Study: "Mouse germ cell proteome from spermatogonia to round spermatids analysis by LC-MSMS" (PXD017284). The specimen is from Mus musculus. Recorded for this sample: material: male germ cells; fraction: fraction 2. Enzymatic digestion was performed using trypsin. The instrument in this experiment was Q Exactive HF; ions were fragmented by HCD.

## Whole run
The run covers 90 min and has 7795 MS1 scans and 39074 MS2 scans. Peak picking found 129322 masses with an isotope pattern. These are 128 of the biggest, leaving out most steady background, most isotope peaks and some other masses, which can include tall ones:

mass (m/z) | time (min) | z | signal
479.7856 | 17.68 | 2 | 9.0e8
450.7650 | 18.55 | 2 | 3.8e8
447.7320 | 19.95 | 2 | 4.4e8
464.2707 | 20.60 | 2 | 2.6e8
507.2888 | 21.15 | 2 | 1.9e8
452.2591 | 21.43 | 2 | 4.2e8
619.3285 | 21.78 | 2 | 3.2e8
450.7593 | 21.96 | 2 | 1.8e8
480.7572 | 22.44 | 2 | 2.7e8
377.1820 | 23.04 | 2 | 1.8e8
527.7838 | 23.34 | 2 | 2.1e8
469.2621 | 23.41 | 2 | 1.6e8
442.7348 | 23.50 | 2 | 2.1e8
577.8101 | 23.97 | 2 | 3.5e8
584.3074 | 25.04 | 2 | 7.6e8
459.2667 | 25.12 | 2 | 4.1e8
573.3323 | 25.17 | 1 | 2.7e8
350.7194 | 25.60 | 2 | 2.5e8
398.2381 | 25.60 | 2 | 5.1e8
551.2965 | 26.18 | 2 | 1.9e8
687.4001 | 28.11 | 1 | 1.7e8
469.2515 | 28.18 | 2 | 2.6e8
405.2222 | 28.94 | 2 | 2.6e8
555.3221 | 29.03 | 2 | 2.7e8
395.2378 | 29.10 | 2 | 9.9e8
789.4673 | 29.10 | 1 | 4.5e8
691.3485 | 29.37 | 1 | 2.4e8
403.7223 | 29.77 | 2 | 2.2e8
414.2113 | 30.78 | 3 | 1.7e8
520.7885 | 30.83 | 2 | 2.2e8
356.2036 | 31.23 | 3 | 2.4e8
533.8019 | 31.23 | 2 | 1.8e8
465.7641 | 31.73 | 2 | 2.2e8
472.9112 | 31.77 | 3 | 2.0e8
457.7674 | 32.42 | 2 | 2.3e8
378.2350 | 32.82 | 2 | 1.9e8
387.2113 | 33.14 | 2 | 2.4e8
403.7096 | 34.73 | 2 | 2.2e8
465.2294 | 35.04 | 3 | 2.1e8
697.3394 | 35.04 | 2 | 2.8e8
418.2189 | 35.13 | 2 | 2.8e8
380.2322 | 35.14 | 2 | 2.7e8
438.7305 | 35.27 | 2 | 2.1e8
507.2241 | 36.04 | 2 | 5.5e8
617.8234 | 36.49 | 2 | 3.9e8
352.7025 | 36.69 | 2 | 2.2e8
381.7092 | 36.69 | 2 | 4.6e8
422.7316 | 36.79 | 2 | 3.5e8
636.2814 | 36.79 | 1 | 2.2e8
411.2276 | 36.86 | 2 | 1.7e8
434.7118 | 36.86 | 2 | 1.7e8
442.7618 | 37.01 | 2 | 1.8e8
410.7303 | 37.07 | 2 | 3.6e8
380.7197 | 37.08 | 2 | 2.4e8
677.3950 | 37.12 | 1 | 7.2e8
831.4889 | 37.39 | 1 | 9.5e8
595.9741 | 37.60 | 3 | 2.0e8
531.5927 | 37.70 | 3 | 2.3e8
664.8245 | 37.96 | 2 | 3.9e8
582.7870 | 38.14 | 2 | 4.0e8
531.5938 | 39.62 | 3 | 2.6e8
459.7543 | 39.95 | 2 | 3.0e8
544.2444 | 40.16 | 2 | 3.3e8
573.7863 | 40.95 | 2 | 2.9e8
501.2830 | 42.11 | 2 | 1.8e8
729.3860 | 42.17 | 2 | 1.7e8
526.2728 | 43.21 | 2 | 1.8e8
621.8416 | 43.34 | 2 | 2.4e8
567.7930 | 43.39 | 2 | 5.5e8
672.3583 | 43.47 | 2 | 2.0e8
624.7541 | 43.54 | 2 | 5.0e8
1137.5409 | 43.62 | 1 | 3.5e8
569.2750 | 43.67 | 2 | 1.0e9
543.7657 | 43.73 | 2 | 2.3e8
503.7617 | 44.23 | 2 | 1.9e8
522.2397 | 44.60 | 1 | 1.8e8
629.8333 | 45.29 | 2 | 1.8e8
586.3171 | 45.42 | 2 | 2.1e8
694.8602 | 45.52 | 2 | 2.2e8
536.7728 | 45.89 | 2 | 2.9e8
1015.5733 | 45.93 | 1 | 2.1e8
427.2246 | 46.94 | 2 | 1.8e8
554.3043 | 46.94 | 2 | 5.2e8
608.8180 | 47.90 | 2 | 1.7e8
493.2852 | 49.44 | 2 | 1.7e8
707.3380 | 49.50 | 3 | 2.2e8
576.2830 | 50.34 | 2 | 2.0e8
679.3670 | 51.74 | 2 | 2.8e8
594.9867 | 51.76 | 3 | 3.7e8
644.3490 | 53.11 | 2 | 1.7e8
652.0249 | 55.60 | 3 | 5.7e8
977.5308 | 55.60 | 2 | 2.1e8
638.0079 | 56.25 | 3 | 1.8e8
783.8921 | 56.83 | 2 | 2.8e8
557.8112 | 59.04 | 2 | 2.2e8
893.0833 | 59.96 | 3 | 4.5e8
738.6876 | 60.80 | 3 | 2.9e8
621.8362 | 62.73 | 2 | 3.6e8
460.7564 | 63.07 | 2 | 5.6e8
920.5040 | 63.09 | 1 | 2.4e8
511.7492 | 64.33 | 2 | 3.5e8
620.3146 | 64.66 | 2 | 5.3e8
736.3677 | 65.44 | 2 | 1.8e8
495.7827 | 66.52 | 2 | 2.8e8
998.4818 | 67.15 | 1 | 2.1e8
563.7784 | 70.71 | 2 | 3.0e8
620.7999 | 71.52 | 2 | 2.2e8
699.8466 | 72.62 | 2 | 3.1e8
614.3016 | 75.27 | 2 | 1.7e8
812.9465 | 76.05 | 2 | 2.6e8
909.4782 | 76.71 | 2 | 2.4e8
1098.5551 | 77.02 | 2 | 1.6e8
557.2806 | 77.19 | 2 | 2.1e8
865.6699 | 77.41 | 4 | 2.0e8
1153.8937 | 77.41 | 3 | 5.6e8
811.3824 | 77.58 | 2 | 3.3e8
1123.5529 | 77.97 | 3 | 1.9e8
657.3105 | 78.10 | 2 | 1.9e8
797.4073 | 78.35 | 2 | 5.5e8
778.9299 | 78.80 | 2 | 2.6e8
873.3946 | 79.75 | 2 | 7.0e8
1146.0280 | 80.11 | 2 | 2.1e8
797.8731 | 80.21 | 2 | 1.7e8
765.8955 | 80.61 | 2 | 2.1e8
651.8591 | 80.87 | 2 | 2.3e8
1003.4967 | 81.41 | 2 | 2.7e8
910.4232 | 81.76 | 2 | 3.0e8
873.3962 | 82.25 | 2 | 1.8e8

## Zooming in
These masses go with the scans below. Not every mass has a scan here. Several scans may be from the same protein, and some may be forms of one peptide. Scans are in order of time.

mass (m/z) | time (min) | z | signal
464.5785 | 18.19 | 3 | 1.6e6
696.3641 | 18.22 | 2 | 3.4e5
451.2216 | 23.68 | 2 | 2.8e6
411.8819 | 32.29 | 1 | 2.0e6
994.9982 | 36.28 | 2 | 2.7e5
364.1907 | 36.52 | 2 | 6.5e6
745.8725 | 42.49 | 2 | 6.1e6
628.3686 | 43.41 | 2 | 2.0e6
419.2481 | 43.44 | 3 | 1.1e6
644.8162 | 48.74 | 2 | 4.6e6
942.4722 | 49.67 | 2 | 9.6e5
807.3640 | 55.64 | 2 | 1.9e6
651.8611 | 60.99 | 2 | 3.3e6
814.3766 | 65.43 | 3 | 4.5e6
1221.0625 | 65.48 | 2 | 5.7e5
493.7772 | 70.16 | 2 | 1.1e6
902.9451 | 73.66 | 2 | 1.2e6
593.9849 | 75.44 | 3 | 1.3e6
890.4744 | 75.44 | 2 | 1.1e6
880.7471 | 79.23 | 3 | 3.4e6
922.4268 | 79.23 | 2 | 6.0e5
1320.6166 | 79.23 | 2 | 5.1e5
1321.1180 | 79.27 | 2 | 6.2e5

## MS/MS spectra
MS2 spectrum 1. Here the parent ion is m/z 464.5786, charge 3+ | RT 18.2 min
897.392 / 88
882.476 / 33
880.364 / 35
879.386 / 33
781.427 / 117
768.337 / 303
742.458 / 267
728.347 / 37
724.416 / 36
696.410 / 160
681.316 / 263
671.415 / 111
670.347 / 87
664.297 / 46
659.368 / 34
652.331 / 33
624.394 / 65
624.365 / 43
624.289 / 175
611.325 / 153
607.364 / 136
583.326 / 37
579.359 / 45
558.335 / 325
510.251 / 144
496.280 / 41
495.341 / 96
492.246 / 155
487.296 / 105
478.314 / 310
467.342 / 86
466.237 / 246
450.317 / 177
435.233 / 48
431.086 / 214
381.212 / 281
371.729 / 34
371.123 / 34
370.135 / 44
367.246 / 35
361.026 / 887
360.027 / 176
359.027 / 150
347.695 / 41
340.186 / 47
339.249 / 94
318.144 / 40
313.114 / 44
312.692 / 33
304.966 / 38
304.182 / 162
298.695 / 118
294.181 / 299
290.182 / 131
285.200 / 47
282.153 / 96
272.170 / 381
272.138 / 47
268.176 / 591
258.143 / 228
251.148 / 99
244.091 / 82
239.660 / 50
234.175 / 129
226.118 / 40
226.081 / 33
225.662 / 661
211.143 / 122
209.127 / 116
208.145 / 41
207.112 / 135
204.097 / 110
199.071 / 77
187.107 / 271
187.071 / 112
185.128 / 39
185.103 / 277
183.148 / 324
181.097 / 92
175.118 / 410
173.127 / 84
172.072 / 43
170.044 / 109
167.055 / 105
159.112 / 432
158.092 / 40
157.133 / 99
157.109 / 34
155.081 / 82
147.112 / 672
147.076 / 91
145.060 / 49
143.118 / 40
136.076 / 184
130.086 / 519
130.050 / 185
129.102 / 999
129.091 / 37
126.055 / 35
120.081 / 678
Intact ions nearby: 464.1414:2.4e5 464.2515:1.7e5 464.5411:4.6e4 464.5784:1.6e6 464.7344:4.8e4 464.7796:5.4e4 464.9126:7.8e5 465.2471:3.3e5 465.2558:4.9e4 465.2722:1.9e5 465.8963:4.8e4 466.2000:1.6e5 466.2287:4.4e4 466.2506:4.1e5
Peak identities: 120.081 [F immonium] | 129.102 [y1-H2O] | 130.086 [y1-NH3] | 147.112 [y1] | 239.660 [b4-NH3++] | 268.176 [b2-NH3] | 285.200 [b2] | 294.181 [y2] | 304.182 [b5-NH3++] | 312.692 [b5++] | 340.186 [internal PLE] | 347.695 [b6-NH3++] | 367.246 [internal RPL] | 381.212 [y3] | 467.342 [a4] | 478.314 [b4-NH3] | 492.246 [y4-H2O] | 495.341 [b4] | 510.251 [y4] | 607.364 [b5-NH3] | 624.289 [y5] | 624.394 [b5] | 664.297 [y6-NH3] | 681.316 [y6] | 768.337 [y7] | 879.386 [y8-H2O] | 880.364 [y8-NH3] | 882.476 [b8] | 897.392 [y8]
Match: KRPLESGNESFK - very high
From: Transcription initiation factor TFIID subunit 4B (Taf4b, G5E8Z2)

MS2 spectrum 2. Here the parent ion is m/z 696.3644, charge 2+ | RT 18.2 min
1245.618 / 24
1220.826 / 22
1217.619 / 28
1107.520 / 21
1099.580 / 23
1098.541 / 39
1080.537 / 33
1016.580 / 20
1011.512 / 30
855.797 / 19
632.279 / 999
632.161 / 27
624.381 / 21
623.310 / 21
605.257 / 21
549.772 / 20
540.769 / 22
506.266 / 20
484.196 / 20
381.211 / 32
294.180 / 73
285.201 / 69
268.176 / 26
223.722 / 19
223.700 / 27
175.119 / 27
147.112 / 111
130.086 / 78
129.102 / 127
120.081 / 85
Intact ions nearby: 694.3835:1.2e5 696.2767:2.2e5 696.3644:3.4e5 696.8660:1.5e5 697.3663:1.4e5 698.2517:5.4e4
The same neutral mass as scan 1, in a different charge state and at about the same time. Recurring here: scan 1's b2, b5, y1, y2 and y3.
Peak identities: 120.081 [F immonium] | 129.102 [y1-H2O] | 130.086 [y1-NH3] | 147.112 [y1] | 268.176 [b2-NH3] | 285.201 [b2] | 294.180 [y2] | 381.211 [y3] | 506.266 [b9++] | 540.769 [b10-H2O++] | 549.772 [b10++] | 623.310 [b11++] | 624.381 [b5] | 1011.512 [b9] | 1080.537 [b10-H2O] | 1098.541 [b10] | 1107.520 [y10] | 1217.619 [a11] | 1245.618 [b11]
Match: KRPLESGNESFK - high
From: Transcription initiation factor TFIID subunit 4B (Taf4b, G5E8Z2)

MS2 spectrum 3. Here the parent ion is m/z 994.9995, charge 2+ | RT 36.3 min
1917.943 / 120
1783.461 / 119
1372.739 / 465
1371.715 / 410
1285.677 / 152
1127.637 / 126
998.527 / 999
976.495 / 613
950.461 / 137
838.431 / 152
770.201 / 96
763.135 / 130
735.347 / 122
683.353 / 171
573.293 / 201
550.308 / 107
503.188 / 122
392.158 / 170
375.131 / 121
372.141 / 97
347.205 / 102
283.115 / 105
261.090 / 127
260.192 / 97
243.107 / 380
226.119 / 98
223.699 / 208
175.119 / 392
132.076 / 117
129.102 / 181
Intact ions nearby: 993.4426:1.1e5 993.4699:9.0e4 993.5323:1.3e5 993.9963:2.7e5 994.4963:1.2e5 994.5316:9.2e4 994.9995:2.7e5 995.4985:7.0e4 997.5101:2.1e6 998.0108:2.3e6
Peak identities: 175.119 [y1] | 261.090 [b2] | 347.205 [y3] | 375.131 [b3] | 503.188 [b4] | 573.293 [y5] | 998.527 [y10] | 1371.715 [y14]
Match: MENQLSASKPTGGLPETAR at M+2 - high
From: Microtubule-actin cross-linking factor 1, isoforms 1/2/3/4 (Macf1, Q9QXZ0)

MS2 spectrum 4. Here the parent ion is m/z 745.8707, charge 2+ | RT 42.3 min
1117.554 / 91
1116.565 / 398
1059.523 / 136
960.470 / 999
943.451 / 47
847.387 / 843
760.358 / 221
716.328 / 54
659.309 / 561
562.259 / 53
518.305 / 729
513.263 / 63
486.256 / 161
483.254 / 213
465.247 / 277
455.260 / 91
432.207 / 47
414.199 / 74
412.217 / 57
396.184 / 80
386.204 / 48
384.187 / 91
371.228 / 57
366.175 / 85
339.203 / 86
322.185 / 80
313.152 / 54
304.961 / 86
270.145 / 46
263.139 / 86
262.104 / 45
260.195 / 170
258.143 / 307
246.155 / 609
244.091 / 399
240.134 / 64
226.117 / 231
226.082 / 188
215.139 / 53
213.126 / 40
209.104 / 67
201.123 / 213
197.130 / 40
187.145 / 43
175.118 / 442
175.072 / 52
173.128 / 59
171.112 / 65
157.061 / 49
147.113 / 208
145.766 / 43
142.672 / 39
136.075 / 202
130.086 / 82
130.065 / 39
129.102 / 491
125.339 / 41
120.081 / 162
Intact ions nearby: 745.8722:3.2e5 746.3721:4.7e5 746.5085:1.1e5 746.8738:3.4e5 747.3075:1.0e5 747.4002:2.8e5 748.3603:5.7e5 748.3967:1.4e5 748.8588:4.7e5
Peak identities: 157.061 [b2-H2O] | 171.112 [internal LG] | 173.128 [internal SL-CO] | 175.072 [b2] | 175.118 [y1] | 201.123 [internal SL] | 240.134 [internal SLG-H2O] | 244.091 [b3-H2O] | 246.155 [y2] | 258.143 [internal SLG] | 262.104 [b3] | 414.199 [b5-H2O] | 432.207 [b5] | 513.263 [b6-H2O] | 562.259 [y5] | 659.309 [y6] | 760.358 [y7] | 847.387 [y8] | 943.451 [y9-NH3] | 960.470 [y9] | 1059.523 [y10] | 1116.565 [y11]
Match: SSSLGVLSTPSNDAR - very high
From: Transcription initiation factor TFIID subunit 4B (Taf4b, G5E8Z2)

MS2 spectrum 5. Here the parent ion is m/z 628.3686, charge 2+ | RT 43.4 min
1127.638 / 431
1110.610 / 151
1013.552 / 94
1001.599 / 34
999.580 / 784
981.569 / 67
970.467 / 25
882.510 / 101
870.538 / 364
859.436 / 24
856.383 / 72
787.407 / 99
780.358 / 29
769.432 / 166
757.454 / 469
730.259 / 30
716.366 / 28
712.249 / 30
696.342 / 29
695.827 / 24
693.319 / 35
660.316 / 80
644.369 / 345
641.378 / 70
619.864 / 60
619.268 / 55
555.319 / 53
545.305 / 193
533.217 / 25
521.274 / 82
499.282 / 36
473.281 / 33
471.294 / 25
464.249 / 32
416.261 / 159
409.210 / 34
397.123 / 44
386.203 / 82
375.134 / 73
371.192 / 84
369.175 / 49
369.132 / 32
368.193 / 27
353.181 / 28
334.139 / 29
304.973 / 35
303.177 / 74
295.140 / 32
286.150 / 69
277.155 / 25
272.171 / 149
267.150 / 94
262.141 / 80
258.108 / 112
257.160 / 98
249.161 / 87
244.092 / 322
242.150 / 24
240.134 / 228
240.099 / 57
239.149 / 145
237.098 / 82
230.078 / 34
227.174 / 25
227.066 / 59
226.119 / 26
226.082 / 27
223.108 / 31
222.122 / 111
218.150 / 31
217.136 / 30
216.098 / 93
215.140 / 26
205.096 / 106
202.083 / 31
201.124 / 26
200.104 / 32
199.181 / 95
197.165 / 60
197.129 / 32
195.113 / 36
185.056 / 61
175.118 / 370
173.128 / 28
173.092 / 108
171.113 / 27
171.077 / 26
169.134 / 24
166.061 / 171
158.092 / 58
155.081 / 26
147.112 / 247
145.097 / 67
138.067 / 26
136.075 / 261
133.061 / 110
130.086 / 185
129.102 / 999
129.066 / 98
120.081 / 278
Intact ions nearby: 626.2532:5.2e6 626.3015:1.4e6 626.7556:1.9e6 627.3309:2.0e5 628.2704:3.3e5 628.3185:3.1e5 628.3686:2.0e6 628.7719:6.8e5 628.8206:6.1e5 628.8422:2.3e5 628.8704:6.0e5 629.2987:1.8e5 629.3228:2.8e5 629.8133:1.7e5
Peak identities: 158.092 [y1-NH3] | 175.118 [y1] | 199.181 [internal LL-CO] | 227.174 [internal LL] | 239.149 [b2-H2O] | 240.099 [internal QE-H2O] | 240.134 [b2-NH3] | 242.150 [internal IQ] | 257.160 [b2] | 258.108 [internal QE] | 286.150 [y2-NH3] | 303.177 [y2] | 353.181 [internal QEL-H2O] | 368.193 [b3-H2O] | 369.175 [b3-NH3] | 371.192 [internal QEL] | 386.203 [b3] | 416.261 [y3] | 471.294 [a4] | 499.282 [b4] | 545.305 [y4] | 555.319 [y9-H2O++] | 644.369 [y5] | 757.454 [y6] | 870.538 [y7] | 981.569 [y8-H2O] | 999.580 [y8] | 1110.610 [y9-NH3] | 1127.638 [y9]
Match: KQELLVEIQR - very high
From: Cytohesin-2 (Cyth2, P63034)

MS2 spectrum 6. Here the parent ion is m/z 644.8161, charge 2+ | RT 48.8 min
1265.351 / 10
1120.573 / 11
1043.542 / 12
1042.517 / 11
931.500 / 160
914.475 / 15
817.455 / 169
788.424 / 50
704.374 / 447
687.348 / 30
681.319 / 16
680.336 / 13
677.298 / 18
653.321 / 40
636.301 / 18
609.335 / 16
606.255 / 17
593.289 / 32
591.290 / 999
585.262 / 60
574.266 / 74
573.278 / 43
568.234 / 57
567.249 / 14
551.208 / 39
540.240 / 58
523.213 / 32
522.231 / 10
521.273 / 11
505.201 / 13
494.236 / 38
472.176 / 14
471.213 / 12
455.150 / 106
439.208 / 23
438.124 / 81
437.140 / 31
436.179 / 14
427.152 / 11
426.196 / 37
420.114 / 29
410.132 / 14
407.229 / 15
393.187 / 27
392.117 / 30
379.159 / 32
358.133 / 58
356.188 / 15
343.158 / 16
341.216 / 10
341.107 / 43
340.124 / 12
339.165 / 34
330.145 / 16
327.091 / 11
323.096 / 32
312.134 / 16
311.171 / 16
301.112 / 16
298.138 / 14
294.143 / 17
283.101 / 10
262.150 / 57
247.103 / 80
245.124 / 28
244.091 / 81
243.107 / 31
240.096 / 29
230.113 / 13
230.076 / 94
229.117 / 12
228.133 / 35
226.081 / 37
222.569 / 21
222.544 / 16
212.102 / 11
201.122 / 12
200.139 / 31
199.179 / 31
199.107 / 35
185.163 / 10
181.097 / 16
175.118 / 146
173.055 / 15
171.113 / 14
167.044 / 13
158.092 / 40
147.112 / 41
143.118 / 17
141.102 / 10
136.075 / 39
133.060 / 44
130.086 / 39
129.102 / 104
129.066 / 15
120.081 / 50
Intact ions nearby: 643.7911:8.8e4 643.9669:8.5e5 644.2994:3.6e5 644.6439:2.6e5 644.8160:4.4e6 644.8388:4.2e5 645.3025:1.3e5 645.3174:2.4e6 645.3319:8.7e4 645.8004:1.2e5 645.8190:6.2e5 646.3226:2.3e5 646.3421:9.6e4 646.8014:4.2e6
Peak identities: 158.092 [y1-NH3] | 171.113 [internal PT-CO] | 173.055 [internal GD] | 175.118 [y1] | 181.097 [internal PT-H2O] | 199.107 [internal PT] | 200.139 [internal NL-CO] | 228.133 [internal NL] | 230.076 [b3] | 243.107 [internal QN] | 244.091 [internal DQ] | 245.124 [y2-NH3] | 262.150 [y2] | 301.112 [internal GDQ] | 312.134 [internal PTM-H2O] | 330.145 [internal PTM] | 340.124 [b4-H2O] | 341.107 [b4-NH3] | 341.216 [internal NLL] | 358.133 [b4] | 393.187 [y3] | 455.150 [b5-NH3] | 472.176 [b5] | 494.236 [y4] | 521.273 [y9-H2O++] | 567.249 [b6-H2O] | 568.234 [b6-NH3] | 573.278 [y5-H2O] | 574.266 [y5-NH3] | 585.262 [b6] | 591.290 [y5] | 636.301 [precursor-NH3++] | 680.336 [b7-H2O] | 681.319 [b7-NH3] | 687.348 [y6-NH3] | 704.374 [y6] | 817.455 [y7] | 914.475 [y8-NH3] | 931.500 [y8]
Match: GGDQNLLPTMSR - very high
From: GRB10-interacting GYF protein 1 (Gigyf1, Q99MR1)

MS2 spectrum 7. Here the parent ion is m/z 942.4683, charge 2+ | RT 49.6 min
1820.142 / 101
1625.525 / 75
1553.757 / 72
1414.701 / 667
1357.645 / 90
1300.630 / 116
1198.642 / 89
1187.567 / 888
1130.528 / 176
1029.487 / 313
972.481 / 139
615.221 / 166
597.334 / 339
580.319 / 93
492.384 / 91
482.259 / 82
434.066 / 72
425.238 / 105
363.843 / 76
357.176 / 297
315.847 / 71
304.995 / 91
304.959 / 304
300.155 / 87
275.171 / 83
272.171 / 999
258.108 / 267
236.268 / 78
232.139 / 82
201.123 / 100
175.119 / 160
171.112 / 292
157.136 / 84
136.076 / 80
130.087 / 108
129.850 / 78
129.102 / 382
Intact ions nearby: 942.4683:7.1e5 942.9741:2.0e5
Peak identities: 171.112 [b2] | 175.119 [y1] | 258.108 [internal AAD] | 272.171 [y2] | 300.155 [internal ADL] | 357.176 [b4] | 580.319 [y5-NH3] | 597.334 [y5] | 972.481 [y10] | 1029.487 [y11] | 1130.528 [y12] | 1187.567 [y13] | 1300.630 [y14] | 1357.645 [y15] | 1414.701 [y16]
Match: VAADLGGLGTGSGSGSPVEPR - very high
From: Multiple epidermal growth factor-like domains protein 8 (Megf8, P60882)

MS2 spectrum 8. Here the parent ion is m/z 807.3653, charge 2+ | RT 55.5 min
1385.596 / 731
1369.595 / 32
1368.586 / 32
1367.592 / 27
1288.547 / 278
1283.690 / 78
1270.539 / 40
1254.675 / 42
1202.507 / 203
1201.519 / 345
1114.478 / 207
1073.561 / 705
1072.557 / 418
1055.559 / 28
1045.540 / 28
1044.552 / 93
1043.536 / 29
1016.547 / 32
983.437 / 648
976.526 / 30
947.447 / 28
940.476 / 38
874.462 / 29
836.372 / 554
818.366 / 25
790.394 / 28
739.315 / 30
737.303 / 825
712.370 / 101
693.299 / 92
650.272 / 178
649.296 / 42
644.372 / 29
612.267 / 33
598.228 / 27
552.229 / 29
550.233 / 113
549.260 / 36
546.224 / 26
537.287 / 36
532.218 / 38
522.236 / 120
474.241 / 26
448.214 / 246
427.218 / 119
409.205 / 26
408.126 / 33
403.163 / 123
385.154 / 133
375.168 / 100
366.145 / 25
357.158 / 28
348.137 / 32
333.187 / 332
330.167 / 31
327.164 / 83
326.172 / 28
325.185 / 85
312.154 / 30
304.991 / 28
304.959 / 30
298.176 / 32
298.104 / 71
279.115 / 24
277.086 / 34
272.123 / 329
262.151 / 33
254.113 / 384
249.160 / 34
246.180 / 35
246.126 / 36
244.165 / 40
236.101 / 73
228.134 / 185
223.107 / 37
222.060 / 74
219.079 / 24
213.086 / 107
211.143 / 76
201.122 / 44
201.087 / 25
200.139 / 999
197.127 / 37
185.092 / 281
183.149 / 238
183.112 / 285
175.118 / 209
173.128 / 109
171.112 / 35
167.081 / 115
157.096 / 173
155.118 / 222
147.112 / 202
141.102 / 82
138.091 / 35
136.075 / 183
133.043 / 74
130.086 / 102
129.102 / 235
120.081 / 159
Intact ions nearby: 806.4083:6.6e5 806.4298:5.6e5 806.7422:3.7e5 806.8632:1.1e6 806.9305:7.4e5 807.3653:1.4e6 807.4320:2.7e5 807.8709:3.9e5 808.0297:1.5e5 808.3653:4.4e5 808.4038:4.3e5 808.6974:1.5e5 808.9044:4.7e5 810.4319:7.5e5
Peak identities: 120.081 [F immonium] | 157.096 [internal PS-CO] | 167.081 [internal PS-H2O] | 175.118 [y1] | 183.149 [internal LP-CO] | 185.092 [internal PS] | 200.139 [a2] | 211.143 [internal LP] | 219.079 [internal SM] | 228.134 [b2] | 254.113 [internal PSS-H2O] | 262.151 [y2] | 272.123 [internal PSS] | 279.115 [internal MF] | 298.176 [internal LPS] | 325.185 [b3] | 333.187 [y3] | 348.137 [internal SMF-H2O] | 366.145 [internal SMF] | 403.163 [internal PSSM] | 448.214 [y4] | 550.233 [internal PSSMF] | 649.296 [internal PSSMFV] | 650.272 [y6] | 693.299 [y13++] | 737.303 [y7] | 818.366 [y8-H2O] | 836.372 [y8] | 983.437 [y9] | 1114.478 [y10] | 1201.519 [y11] | 1270.539 [y12-H2O] | 1288.547 [y12] | 1367.592 [y13-H2O] | 1368.586 [y13-NH3] | 1369.595 [y13-NH3 M+1] | 1385.596 [y13]
Match: NLPSSMFVSSDDASR at M+1 - very high
From: Lariat debranching enzyme (Dbr1, Q923B1)

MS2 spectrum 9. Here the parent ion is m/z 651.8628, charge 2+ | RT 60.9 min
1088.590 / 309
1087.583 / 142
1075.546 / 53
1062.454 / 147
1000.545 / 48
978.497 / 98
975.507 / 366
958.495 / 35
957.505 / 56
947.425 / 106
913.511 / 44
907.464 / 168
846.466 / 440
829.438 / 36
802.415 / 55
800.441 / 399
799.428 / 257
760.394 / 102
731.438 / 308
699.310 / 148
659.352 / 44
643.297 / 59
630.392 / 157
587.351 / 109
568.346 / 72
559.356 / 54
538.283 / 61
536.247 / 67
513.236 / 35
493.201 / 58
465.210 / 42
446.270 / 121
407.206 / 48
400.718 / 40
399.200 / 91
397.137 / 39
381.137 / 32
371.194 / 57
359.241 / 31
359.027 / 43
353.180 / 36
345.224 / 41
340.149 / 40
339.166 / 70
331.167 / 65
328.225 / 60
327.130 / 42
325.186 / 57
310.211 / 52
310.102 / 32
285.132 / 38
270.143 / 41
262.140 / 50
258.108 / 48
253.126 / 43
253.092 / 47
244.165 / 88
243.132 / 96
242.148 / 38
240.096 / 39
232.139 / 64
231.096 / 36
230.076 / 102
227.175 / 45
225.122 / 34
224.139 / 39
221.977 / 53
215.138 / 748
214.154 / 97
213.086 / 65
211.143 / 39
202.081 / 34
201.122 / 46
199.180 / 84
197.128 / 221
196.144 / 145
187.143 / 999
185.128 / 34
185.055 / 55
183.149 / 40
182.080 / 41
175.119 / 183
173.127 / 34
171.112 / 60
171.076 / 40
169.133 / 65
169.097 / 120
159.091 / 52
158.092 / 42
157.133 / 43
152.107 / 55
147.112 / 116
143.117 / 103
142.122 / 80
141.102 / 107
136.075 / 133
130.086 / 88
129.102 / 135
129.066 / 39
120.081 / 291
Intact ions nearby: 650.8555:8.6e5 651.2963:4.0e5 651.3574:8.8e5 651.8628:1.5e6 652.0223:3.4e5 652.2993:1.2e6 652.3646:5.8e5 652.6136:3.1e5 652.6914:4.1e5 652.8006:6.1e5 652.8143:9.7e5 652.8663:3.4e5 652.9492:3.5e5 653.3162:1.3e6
Peak identities: 143.117 [internal IG-CO] | 157.133 [internal AI-CO] | 158.092 [y1-NH3] | 171.112 [internal IG] | 175.119 [y1] | 185.128 [internal AI] | 187.143 [a2] | 197.128 [b2-H2O] | 199.180 [internal LL-CO] | 215.138 [b2] | 225.122 [internal LE-H2O] | 227.175 [internal LL] | 232.139 [y2] | 243.132 [internal LE] | 310.211 [b3-H2O] | 328.225 [b3] | 345.224 [y3] | 446.270 [y4] | 559.356 [y5] | 630.392 [y6] | 731.438 [y7] | 829.438 [y8-NH3] | 846.466 [y8] | 957.505 [y9-H2O] | 958.495 [b9] | 975.507 [y9] | 1088.590 [y10]
Match: TLLEN[+0.9840]TAITIGR - very high
From: Transportin-1 (Tnpo1, Q8BFY9) (or a close relative)

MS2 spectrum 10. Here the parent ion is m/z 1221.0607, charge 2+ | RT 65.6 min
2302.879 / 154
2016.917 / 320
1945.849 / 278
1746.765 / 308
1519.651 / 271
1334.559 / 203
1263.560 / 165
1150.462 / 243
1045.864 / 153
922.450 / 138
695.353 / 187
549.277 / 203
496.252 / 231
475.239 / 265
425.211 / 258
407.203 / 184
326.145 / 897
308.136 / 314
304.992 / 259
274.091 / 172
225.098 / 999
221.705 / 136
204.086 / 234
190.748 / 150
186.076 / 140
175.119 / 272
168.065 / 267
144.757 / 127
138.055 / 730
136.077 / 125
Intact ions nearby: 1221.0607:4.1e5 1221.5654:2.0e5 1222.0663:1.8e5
Peak identities: 175.119 [y1] | 225.098 [b2] | 308.136 [b3-H2O] | 326.145 [b3] | 407.203 [b4-H2O] | 425.211 [b4] | 475.239 [y3] | 496.252 [b5] | 549.277 [b6-H2O] | 695.353 [b7] | 1150.462 [y9] | 1263.560 [y10] | 1334.559 [y11] | 1519.651 [y13] | 1746.765 [y16] | 1945.849 [y18] | 2016.917 [y19]
Match: SHTVAAQGGINAALGNMEEDNWR - very high
From: Succinate dehydrogenase [ubiquinone] flavoprotein subunit, mitochondrial (Sdha, Q8K2B3)

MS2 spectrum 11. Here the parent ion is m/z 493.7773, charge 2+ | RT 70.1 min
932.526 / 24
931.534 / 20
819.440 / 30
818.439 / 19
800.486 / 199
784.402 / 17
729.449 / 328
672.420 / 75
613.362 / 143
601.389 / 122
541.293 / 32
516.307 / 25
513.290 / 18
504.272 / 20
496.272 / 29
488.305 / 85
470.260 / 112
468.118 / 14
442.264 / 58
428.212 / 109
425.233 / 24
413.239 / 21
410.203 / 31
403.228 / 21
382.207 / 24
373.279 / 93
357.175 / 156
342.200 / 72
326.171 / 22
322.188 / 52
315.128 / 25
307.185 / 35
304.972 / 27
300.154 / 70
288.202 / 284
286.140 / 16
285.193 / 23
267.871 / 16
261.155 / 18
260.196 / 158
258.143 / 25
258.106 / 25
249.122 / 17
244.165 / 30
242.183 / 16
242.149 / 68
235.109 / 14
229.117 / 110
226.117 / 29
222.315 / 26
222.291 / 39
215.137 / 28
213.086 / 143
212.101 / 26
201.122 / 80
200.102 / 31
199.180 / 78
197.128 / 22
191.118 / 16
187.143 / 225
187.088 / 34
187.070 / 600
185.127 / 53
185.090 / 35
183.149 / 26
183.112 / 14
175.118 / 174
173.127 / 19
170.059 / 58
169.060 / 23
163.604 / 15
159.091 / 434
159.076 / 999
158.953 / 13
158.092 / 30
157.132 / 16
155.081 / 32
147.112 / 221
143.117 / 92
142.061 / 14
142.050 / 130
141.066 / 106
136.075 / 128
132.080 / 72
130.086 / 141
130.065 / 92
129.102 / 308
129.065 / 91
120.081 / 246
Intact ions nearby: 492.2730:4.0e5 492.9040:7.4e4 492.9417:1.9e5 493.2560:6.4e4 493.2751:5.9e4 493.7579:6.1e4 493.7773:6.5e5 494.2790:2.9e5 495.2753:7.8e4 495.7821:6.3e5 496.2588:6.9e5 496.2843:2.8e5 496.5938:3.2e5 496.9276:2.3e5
Peak identities: 129.102 [y1-H2O] | 130.086 [y1-NH3] | 147.112 [y1] | 159.076 [a2] | 169.060 [b2-H2O] | 187.070 [b2] | 200.102 [internal AAG] | 242.149 [internal GAL] | 242.183 [y2-H2O] | 258.106 [b3] | 260.196 [y2] | 300.154 [internal ALD] | 315.128 [b4] | 342.200 [internal LDL] | 357.175 [internal GALD] | 373.279 [y3] | 413.239 [internal ALDL] | 488.305 [y4] | 601.389 [y5] | 672.420 [y6] | 729.449 [y7] | 800.486 [y8]
Match: N[+0.9840]AAGALDLLK - very high
From: Transcription elongation factor A protein 1 (Tcea1, P10711)

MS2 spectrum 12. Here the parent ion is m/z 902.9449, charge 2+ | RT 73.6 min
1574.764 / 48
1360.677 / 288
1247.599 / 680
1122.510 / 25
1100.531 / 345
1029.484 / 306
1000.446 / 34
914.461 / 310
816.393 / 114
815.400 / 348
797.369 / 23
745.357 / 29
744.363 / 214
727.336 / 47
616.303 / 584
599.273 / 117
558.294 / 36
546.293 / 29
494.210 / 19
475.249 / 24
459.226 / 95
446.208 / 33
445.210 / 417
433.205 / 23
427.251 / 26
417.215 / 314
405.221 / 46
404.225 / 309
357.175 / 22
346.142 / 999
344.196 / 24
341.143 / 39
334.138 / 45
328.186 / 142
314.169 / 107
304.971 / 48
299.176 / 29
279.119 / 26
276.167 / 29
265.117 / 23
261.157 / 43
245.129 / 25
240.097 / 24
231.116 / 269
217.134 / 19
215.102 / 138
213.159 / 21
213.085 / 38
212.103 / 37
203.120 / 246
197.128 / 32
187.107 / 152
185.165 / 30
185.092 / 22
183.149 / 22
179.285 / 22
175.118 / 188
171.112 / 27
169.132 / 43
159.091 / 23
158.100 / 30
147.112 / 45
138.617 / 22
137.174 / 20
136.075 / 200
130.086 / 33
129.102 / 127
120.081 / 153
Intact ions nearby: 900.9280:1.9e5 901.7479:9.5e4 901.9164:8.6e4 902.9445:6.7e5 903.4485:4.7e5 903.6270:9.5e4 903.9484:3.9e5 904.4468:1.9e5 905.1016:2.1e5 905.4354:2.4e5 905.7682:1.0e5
Peak identities: 120.081 [F immonium] | 171.112 [internal VA] | 175.118 [y1] | 185.092 [internal PD-CO] | 185.165 [internal VI-CO] | 187.107 [internal VD-CO] | 203.120 [a2] | 213.085 [internal PD] | 213.159 [internal VI] | 215.102 [internal VD] | 231.116 [b2] | 261.157 [internal IF] | 276.167 [y2] | 314.169 [internal VDV] | 328.186 [internal DVI] | 334.138 [internal FAD] | 341.143 [internal QPD] | 346.142 [b3] | 357.175 [internal ADVA] | 404.225 [y3] | 417.215 [a4] | 427.251 [internal VDVI] | 433.205 [internal FADV] | 445.210 [b4] | 558.294 [b5] | 599.273 [y5-NH3] | 616.303 [y5] | 727.336 [y6-NH3] | 744.363 [y6] | 815.400 [y7] | 914.461 [y8] | 1029.484 [y9] | 1100.531 [y10] | 1247.599 [y11] | 1360.677 [y12] | 1574.764 [y14]
Match: MVDVIFADVAQPDQTR - very high
From: rRNA 2'-O-methyltransferase fibrillarin (Fbl, P35550)

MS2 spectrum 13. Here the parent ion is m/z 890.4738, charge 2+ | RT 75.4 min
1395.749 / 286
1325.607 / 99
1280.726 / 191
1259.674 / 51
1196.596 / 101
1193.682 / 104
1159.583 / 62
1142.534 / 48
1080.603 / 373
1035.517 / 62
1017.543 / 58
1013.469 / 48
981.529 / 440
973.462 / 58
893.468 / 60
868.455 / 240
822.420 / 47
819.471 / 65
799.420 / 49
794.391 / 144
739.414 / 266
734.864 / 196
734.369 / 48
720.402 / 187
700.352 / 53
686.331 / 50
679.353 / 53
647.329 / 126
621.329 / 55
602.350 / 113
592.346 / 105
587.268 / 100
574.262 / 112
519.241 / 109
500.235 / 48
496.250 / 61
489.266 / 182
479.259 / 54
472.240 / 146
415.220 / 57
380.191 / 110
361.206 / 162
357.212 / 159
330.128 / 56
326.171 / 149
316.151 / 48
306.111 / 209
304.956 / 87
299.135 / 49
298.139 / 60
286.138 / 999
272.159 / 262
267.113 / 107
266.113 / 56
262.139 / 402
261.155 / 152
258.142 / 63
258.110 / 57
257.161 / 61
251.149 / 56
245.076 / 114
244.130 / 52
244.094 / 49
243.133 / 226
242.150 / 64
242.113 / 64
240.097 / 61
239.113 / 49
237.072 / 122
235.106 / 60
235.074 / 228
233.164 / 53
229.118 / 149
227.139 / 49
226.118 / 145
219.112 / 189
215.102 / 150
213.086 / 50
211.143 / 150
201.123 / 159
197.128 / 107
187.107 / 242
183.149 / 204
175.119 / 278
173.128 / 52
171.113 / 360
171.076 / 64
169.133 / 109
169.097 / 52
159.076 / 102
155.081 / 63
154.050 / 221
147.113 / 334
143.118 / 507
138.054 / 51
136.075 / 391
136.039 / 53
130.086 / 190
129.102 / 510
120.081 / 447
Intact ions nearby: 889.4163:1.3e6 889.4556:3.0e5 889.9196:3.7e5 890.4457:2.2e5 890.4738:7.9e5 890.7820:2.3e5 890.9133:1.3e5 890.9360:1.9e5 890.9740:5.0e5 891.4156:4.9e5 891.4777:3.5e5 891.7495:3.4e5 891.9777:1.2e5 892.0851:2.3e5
Peak identities: 129.102 [y1-H2O] | 130.086 [y1-NH3] | 143.118 [a2] | 147.113 [y1] | 171.113 [b2] | 244.130 [y2-H2O] | 258.142 [a3] | 262.139 [y2] | 286.138 [b3] | 298.139 [internal DSL-H2O] | 316.151 [internal DSL] | 330.128 [internal DVD] | 361.206 [y3] | 380.191 [internal IEH] | 415.220 [internal VDSL] | 472.240 [y4-NH3] | 479.259 [internal VIEH] | 489.266 [y4] | 500.235 [b5] | 587.268 [b6] | 602.350 [y5] | 700.352 [b7] | 739.414 [y6] | 799.420 [b8] | 868.455 [y7] | 981.529 [y8] | 1080.603 [y9] | 1193.682 [y10] | 1280.726 [y11] | 1395.749 [y12]
Match: GLDVDSLVIEHIQVN[+0.9840]K - very high
From: Large ribosomal subunit protein uL22 (Rpl17, Q9CPR4)

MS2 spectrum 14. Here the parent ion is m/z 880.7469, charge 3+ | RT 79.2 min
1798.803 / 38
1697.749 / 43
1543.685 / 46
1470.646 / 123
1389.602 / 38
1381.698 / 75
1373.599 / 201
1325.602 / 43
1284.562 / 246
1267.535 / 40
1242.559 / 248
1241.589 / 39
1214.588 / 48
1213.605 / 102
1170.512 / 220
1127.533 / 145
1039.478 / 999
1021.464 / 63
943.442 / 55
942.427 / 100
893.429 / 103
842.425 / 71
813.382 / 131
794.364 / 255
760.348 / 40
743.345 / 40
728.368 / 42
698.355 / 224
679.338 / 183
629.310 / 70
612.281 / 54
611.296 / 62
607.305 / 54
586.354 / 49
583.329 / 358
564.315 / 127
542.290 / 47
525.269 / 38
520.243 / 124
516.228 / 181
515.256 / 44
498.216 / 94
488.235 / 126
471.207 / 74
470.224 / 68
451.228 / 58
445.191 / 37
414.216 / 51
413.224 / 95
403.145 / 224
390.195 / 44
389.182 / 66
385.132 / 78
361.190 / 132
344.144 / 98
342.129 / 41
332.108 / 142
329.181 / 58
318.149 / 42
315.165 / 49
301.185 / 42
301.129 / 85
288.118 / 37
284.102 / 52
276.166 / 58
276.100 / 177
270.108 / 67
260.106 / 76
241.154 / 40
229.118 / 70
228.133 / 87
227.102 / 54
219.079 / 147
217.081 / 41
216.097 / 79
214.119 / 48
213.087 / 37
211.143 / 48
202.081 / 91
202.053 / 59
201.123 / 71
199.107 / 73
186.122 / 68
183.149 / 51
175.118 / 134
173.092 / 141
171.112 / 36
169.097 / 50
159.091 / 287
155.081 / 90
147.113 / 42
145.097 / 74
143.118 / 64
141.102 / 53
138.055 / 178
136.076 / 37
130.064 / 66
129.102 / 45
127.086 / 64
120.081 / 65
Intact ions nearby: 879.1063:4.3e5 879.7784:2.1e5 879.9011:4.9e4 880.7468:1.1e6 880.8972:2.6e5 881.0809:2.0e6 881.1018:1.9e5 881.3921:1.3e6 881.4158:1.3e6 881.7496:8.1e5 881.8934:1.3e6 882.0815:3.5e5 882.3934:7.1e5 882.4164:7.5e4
Peak identities: 143.118 [internal GL-CO] | 145.097 [a2] | 155.081 [b2-H2O] | 159.091 [W immonium] | 171.112 [internal GL] | 173.092 [b2] | 175.118 [y1] | 186.122 [internal NV-CO] | 199.107 [internal PE-CO] | 201.123 [internal VT] | 214.119 [internal NV] | 216.097 [internal TGG] | 217.081 [internal TD] | 227.102 [internal PE] | 228.133 [internal IN] | 229.118 [internal DL] | 270.108 [b3-H2O] | 276.166 [y2] | 288.118 [b3] | 301.129 [internal WN] | 315.165 [internal NVT] | 329.181 [internal TGGL] | 332.108 [internal TDD] | 342.129 [internal PED] | 344.144 [internal DDL] | 385.132 [b4-H2O] | 403.145 [b4] | 413.224 [y3] | 445.191 [internal TDDL] | 488.235 [a5] | 498.216 [b5-H2O] | 516.228 [b5] | 520.243 [y9++] | 583.329 [y5] | 611.296 [b6-H2O] | 629.310 [b6] | 698.355 [y6] | 813.382 [y7] | 842.425 [b8] | 942.427 [y8] | 1021.464 [y9-H2O] | 1039.478 [y9] | 1170.512 [y10] | 1267.535 [y11-NH3] | 1284.562 [y11] | 1470.646 [y12] | 1697.749 [y15] | 1798.803 [y16]
Match: ATDDLINVTGGLWNMPEDN[+0.9840]GLHTR - very high
From: Lariat debranching enzyme (Dbr1, Q923B1)

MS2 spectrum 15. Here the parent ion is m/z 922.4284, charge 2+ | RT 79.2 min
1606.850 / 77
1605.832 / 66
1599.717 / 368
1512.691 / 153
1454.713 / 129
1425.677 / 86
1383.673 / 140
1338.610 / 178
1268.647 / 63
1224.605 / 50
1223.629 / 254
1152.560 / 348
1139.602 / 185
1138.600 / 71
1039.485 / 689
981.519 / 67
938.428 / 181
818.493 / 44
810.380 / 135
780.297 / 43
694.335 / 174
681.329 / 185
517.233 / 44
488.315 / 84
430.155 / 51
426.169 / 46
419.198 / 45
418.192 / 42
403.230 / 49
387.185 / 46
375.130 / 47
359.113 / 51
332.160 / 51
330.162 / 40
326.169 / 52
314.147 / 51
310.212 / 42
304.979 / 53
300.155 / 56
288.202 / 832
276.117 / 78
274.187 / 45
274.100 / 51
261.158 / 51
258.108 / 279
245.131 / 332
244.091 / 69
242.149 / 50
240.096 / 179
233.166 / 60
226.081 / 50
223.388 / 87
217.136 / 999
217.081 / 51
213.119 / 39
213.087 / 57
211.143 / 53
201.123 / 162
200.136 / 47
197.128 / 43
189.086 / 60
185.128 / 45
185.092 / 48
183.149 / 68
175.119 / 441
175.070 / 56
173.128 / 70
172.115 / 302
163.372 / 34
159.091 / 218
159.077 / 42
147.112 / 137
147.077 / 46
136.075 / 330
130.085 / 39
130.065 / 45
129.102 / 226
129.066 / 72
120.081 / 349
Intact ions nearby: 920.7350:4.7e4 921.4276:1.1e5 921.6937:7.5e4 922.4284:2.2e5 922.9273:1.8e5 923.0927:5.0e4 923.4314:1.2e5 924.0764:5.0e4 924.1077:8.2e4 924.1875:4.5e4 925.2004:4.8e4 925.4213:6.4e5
Peak identities: 120.081 [F immonium] | 147.077 [internal SS-CO] | 173.128 [internal IS-CO] | 175.070 [internal SS] | 175.119 [y1] | 185.128 [internal AI] | 201.123 [internal IS] | 217.136 [a2] | 240.096 [internal QE-H2O] | 245.131 [b2] | 258.108 [internal QE] | 274.100 [internal SDA] | 288.202 [y2] | 300.155 [internal DAI] | 332.160 [b3] | 387.185 [internal SDAI] | 403.230 [y3] | 419.198 [b4] | 681.329 [y5] | 810.380 [y6] | 938.428 [y7] | 1039.485 [y8] | 1152.560 [y9] | 1223.629 [y10] | 1338.610 [y11] | 1425.677 [y12] | 1512.691 [y13] | 1599.717 [y14]
Match: MISSSDAITQEFMDLR - very high
From: Microtubule-actin cross-linking factor 1, isoforms 1/2/3/4 (Macf1, Q9QXZ0)

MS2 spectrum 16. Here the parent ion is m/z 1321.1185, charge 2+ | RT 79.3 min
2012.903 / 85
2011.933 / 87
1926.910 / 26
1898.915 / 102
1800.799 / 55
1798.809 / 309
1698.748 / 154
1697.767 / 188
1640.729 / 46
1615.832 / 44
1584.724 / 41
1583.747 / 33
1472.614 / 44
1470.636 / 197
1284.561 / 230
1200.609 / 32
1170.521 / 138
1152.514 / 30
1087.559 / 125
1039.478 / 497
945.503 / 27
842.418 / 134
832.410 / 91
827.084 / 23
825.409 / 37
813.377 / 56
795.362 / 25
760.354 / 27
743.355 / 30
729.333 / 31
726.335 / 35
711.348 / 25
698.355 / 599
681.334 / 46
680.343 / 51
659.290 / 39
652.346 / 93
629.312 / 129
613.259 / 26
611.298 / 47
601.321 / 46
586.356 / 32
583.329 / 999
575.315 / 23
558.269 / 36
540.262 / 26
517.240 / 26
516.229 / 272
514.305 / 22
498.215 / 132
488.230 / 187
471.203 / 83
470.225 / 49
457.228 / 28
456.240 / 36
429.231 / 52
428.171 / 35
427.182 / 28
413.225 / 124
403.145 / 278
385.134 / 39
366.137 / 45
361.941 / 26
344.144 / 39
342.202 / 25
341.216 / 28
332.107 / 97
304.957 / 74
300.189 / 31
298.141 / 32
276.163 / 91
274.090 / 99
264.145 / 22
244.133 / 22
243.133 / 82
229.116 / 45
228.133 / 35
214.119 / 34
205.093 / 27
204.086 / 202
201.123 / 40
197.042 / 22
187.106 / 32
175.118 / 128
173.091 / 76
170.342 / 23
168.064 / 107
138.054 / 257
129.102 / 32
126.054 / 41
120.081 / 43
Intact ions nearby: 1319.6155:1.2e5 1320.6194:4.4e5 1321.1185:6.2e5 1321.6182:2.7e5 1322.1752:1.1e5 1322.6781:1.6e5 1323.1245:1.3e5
Peak identities: 173.091 [b2] | 175.118 [y1] | 201.123 [internal VT] | 214.119 [internal NV] | 228.133 [internal IN] | 229.116 [internal DL] | 276.163 [y2] | 332.107 [internal TDD] | 341.216 [internal LIN] | 342.202 [internal DLI] | 344.144 [internal DDL] | 385.134 [b4-H2O] | 403.145 [b4] | 413.225 [y3] | 456.240 [internal DLIN] | 457.228 [internal DDLI] | 488.230 [a5] | 498.215 [b5-H2O] | 516.229 [b5] | 583.329 [y5] | 601.321 [a6] | 611.298 [b6-H2O] | 629.312 [b6] | 680.343 [y6-H2O] | 681.334 [y6-NH3] | 698.355 [y6] | 726.335 [b7-NH3] | 743.355 [b7] | 813.377 [y7] | 842.418 [b8] | 1039.478 [y9] | 1152.514 [y10-H2O] | 1170.521 [y10] | 1284.561 [y11] | 1470.636 [y12] | 1584.724 [b15-NH3] | 1640.729 [y14] | 1697.767 [y15] | 1798.809 [y16] | 2011.933 [y18]
Match: ATDDLINVTGGLWNMPEDN[+0.9840]GLHTR at M+1 - high
From: Lariat debranching enzyme (Dbr1, Q923B1)

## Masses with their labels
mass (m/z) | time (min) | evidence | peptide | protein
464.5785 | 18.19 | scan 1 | KRPLESGNESFK | Taf4b
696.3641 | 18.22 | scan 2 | KRPLESGNESFK | Taf4b
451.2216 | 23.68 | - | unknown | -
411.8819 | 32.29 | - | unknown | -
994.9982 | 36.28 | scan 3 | MENQLSASKPTGGLPETAR at M+2 | Macf1
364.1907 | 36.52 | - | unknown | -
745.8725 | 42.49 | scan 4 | SSSLGVLSTPSNDAR | Taf4b
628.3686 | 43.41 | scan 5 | KQELLVEIQR | Cyth2
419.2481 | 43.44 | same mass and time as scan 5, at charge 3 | KQELLVEIQR | Cyth2
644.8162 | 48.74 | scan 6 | GGDQNLLPTMSR | Gigyf1
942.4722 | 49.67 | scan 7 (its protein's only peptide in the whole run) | VAADLGGLGTGSGSGSPVEPR | Megf8 (rests on one peptide)
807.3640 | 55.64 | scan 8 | NLPSSMFVSSDDASR at M+1 | Dbr1
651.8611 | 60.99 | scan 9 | TLLEN[+0.9840]TAITIGR | Tnpo1 (or a close relative)
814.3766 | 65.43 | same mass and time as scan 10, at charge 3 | SHTVAAQGGINAALGNMEEDNWR | Sdha
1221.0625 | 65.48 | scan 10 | SHTVAAQGGINAALGNMEEDNWR | Sdha
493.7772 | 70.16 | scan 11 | N[+0.9840]AAGALDLLK | Tcea1
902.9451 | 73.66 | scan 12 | MVDVIFADVAQPDQTR | Fbl
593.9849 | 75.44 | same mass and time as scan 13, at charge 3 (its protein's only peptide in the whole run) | GLDVDSLVIEHIQVN[+0.9840]K | Rpl17 (rests on one peptide)
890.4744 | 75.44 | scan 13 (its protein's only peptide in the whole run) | GLDVDSLVIEHIQVN[+0.9840]K | Rpl17 (rests on one peptide)
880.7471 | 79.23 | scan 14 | ATDDLINVTGGLWNMPEDN[+0.9840]GLHTR | Dbr1
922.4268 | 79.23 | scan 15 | MISSSDAITQEFMDLR | Macf1
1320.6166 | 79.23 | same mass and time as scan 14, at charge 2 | ATDDLINVTGGLWNMPEDN[+0.9840]GLHTR | Dbr1
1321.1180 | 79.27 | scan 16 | ATDDLINVTGGLWNMPEDN[+0.9840]GLHTR at M+1 | Dbr1

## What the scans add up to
- Scans 1, 2 and 4: 2 peptides of Transcription initiation factor TFIID subunit 4B (Taf4b, G5E8Z2). These scans cover residues 223-237 and 788-799 of its 850 residues.
- Scans 3 and 15: 2 peptides of Microtubule-actin cross-linking factor 1, isoforms 1/2/3/4 (Macf1, Q9QXZ0). These scans cover residues 1374-1389 and 6307-6325 of its 7354 residues.
- Scans 8, 14 and 16: 2 peptides of Lariat debranching enzyme (Dbr1, Q923B1). These scans cover residues 291-314 and 476-490 of its 550 residues.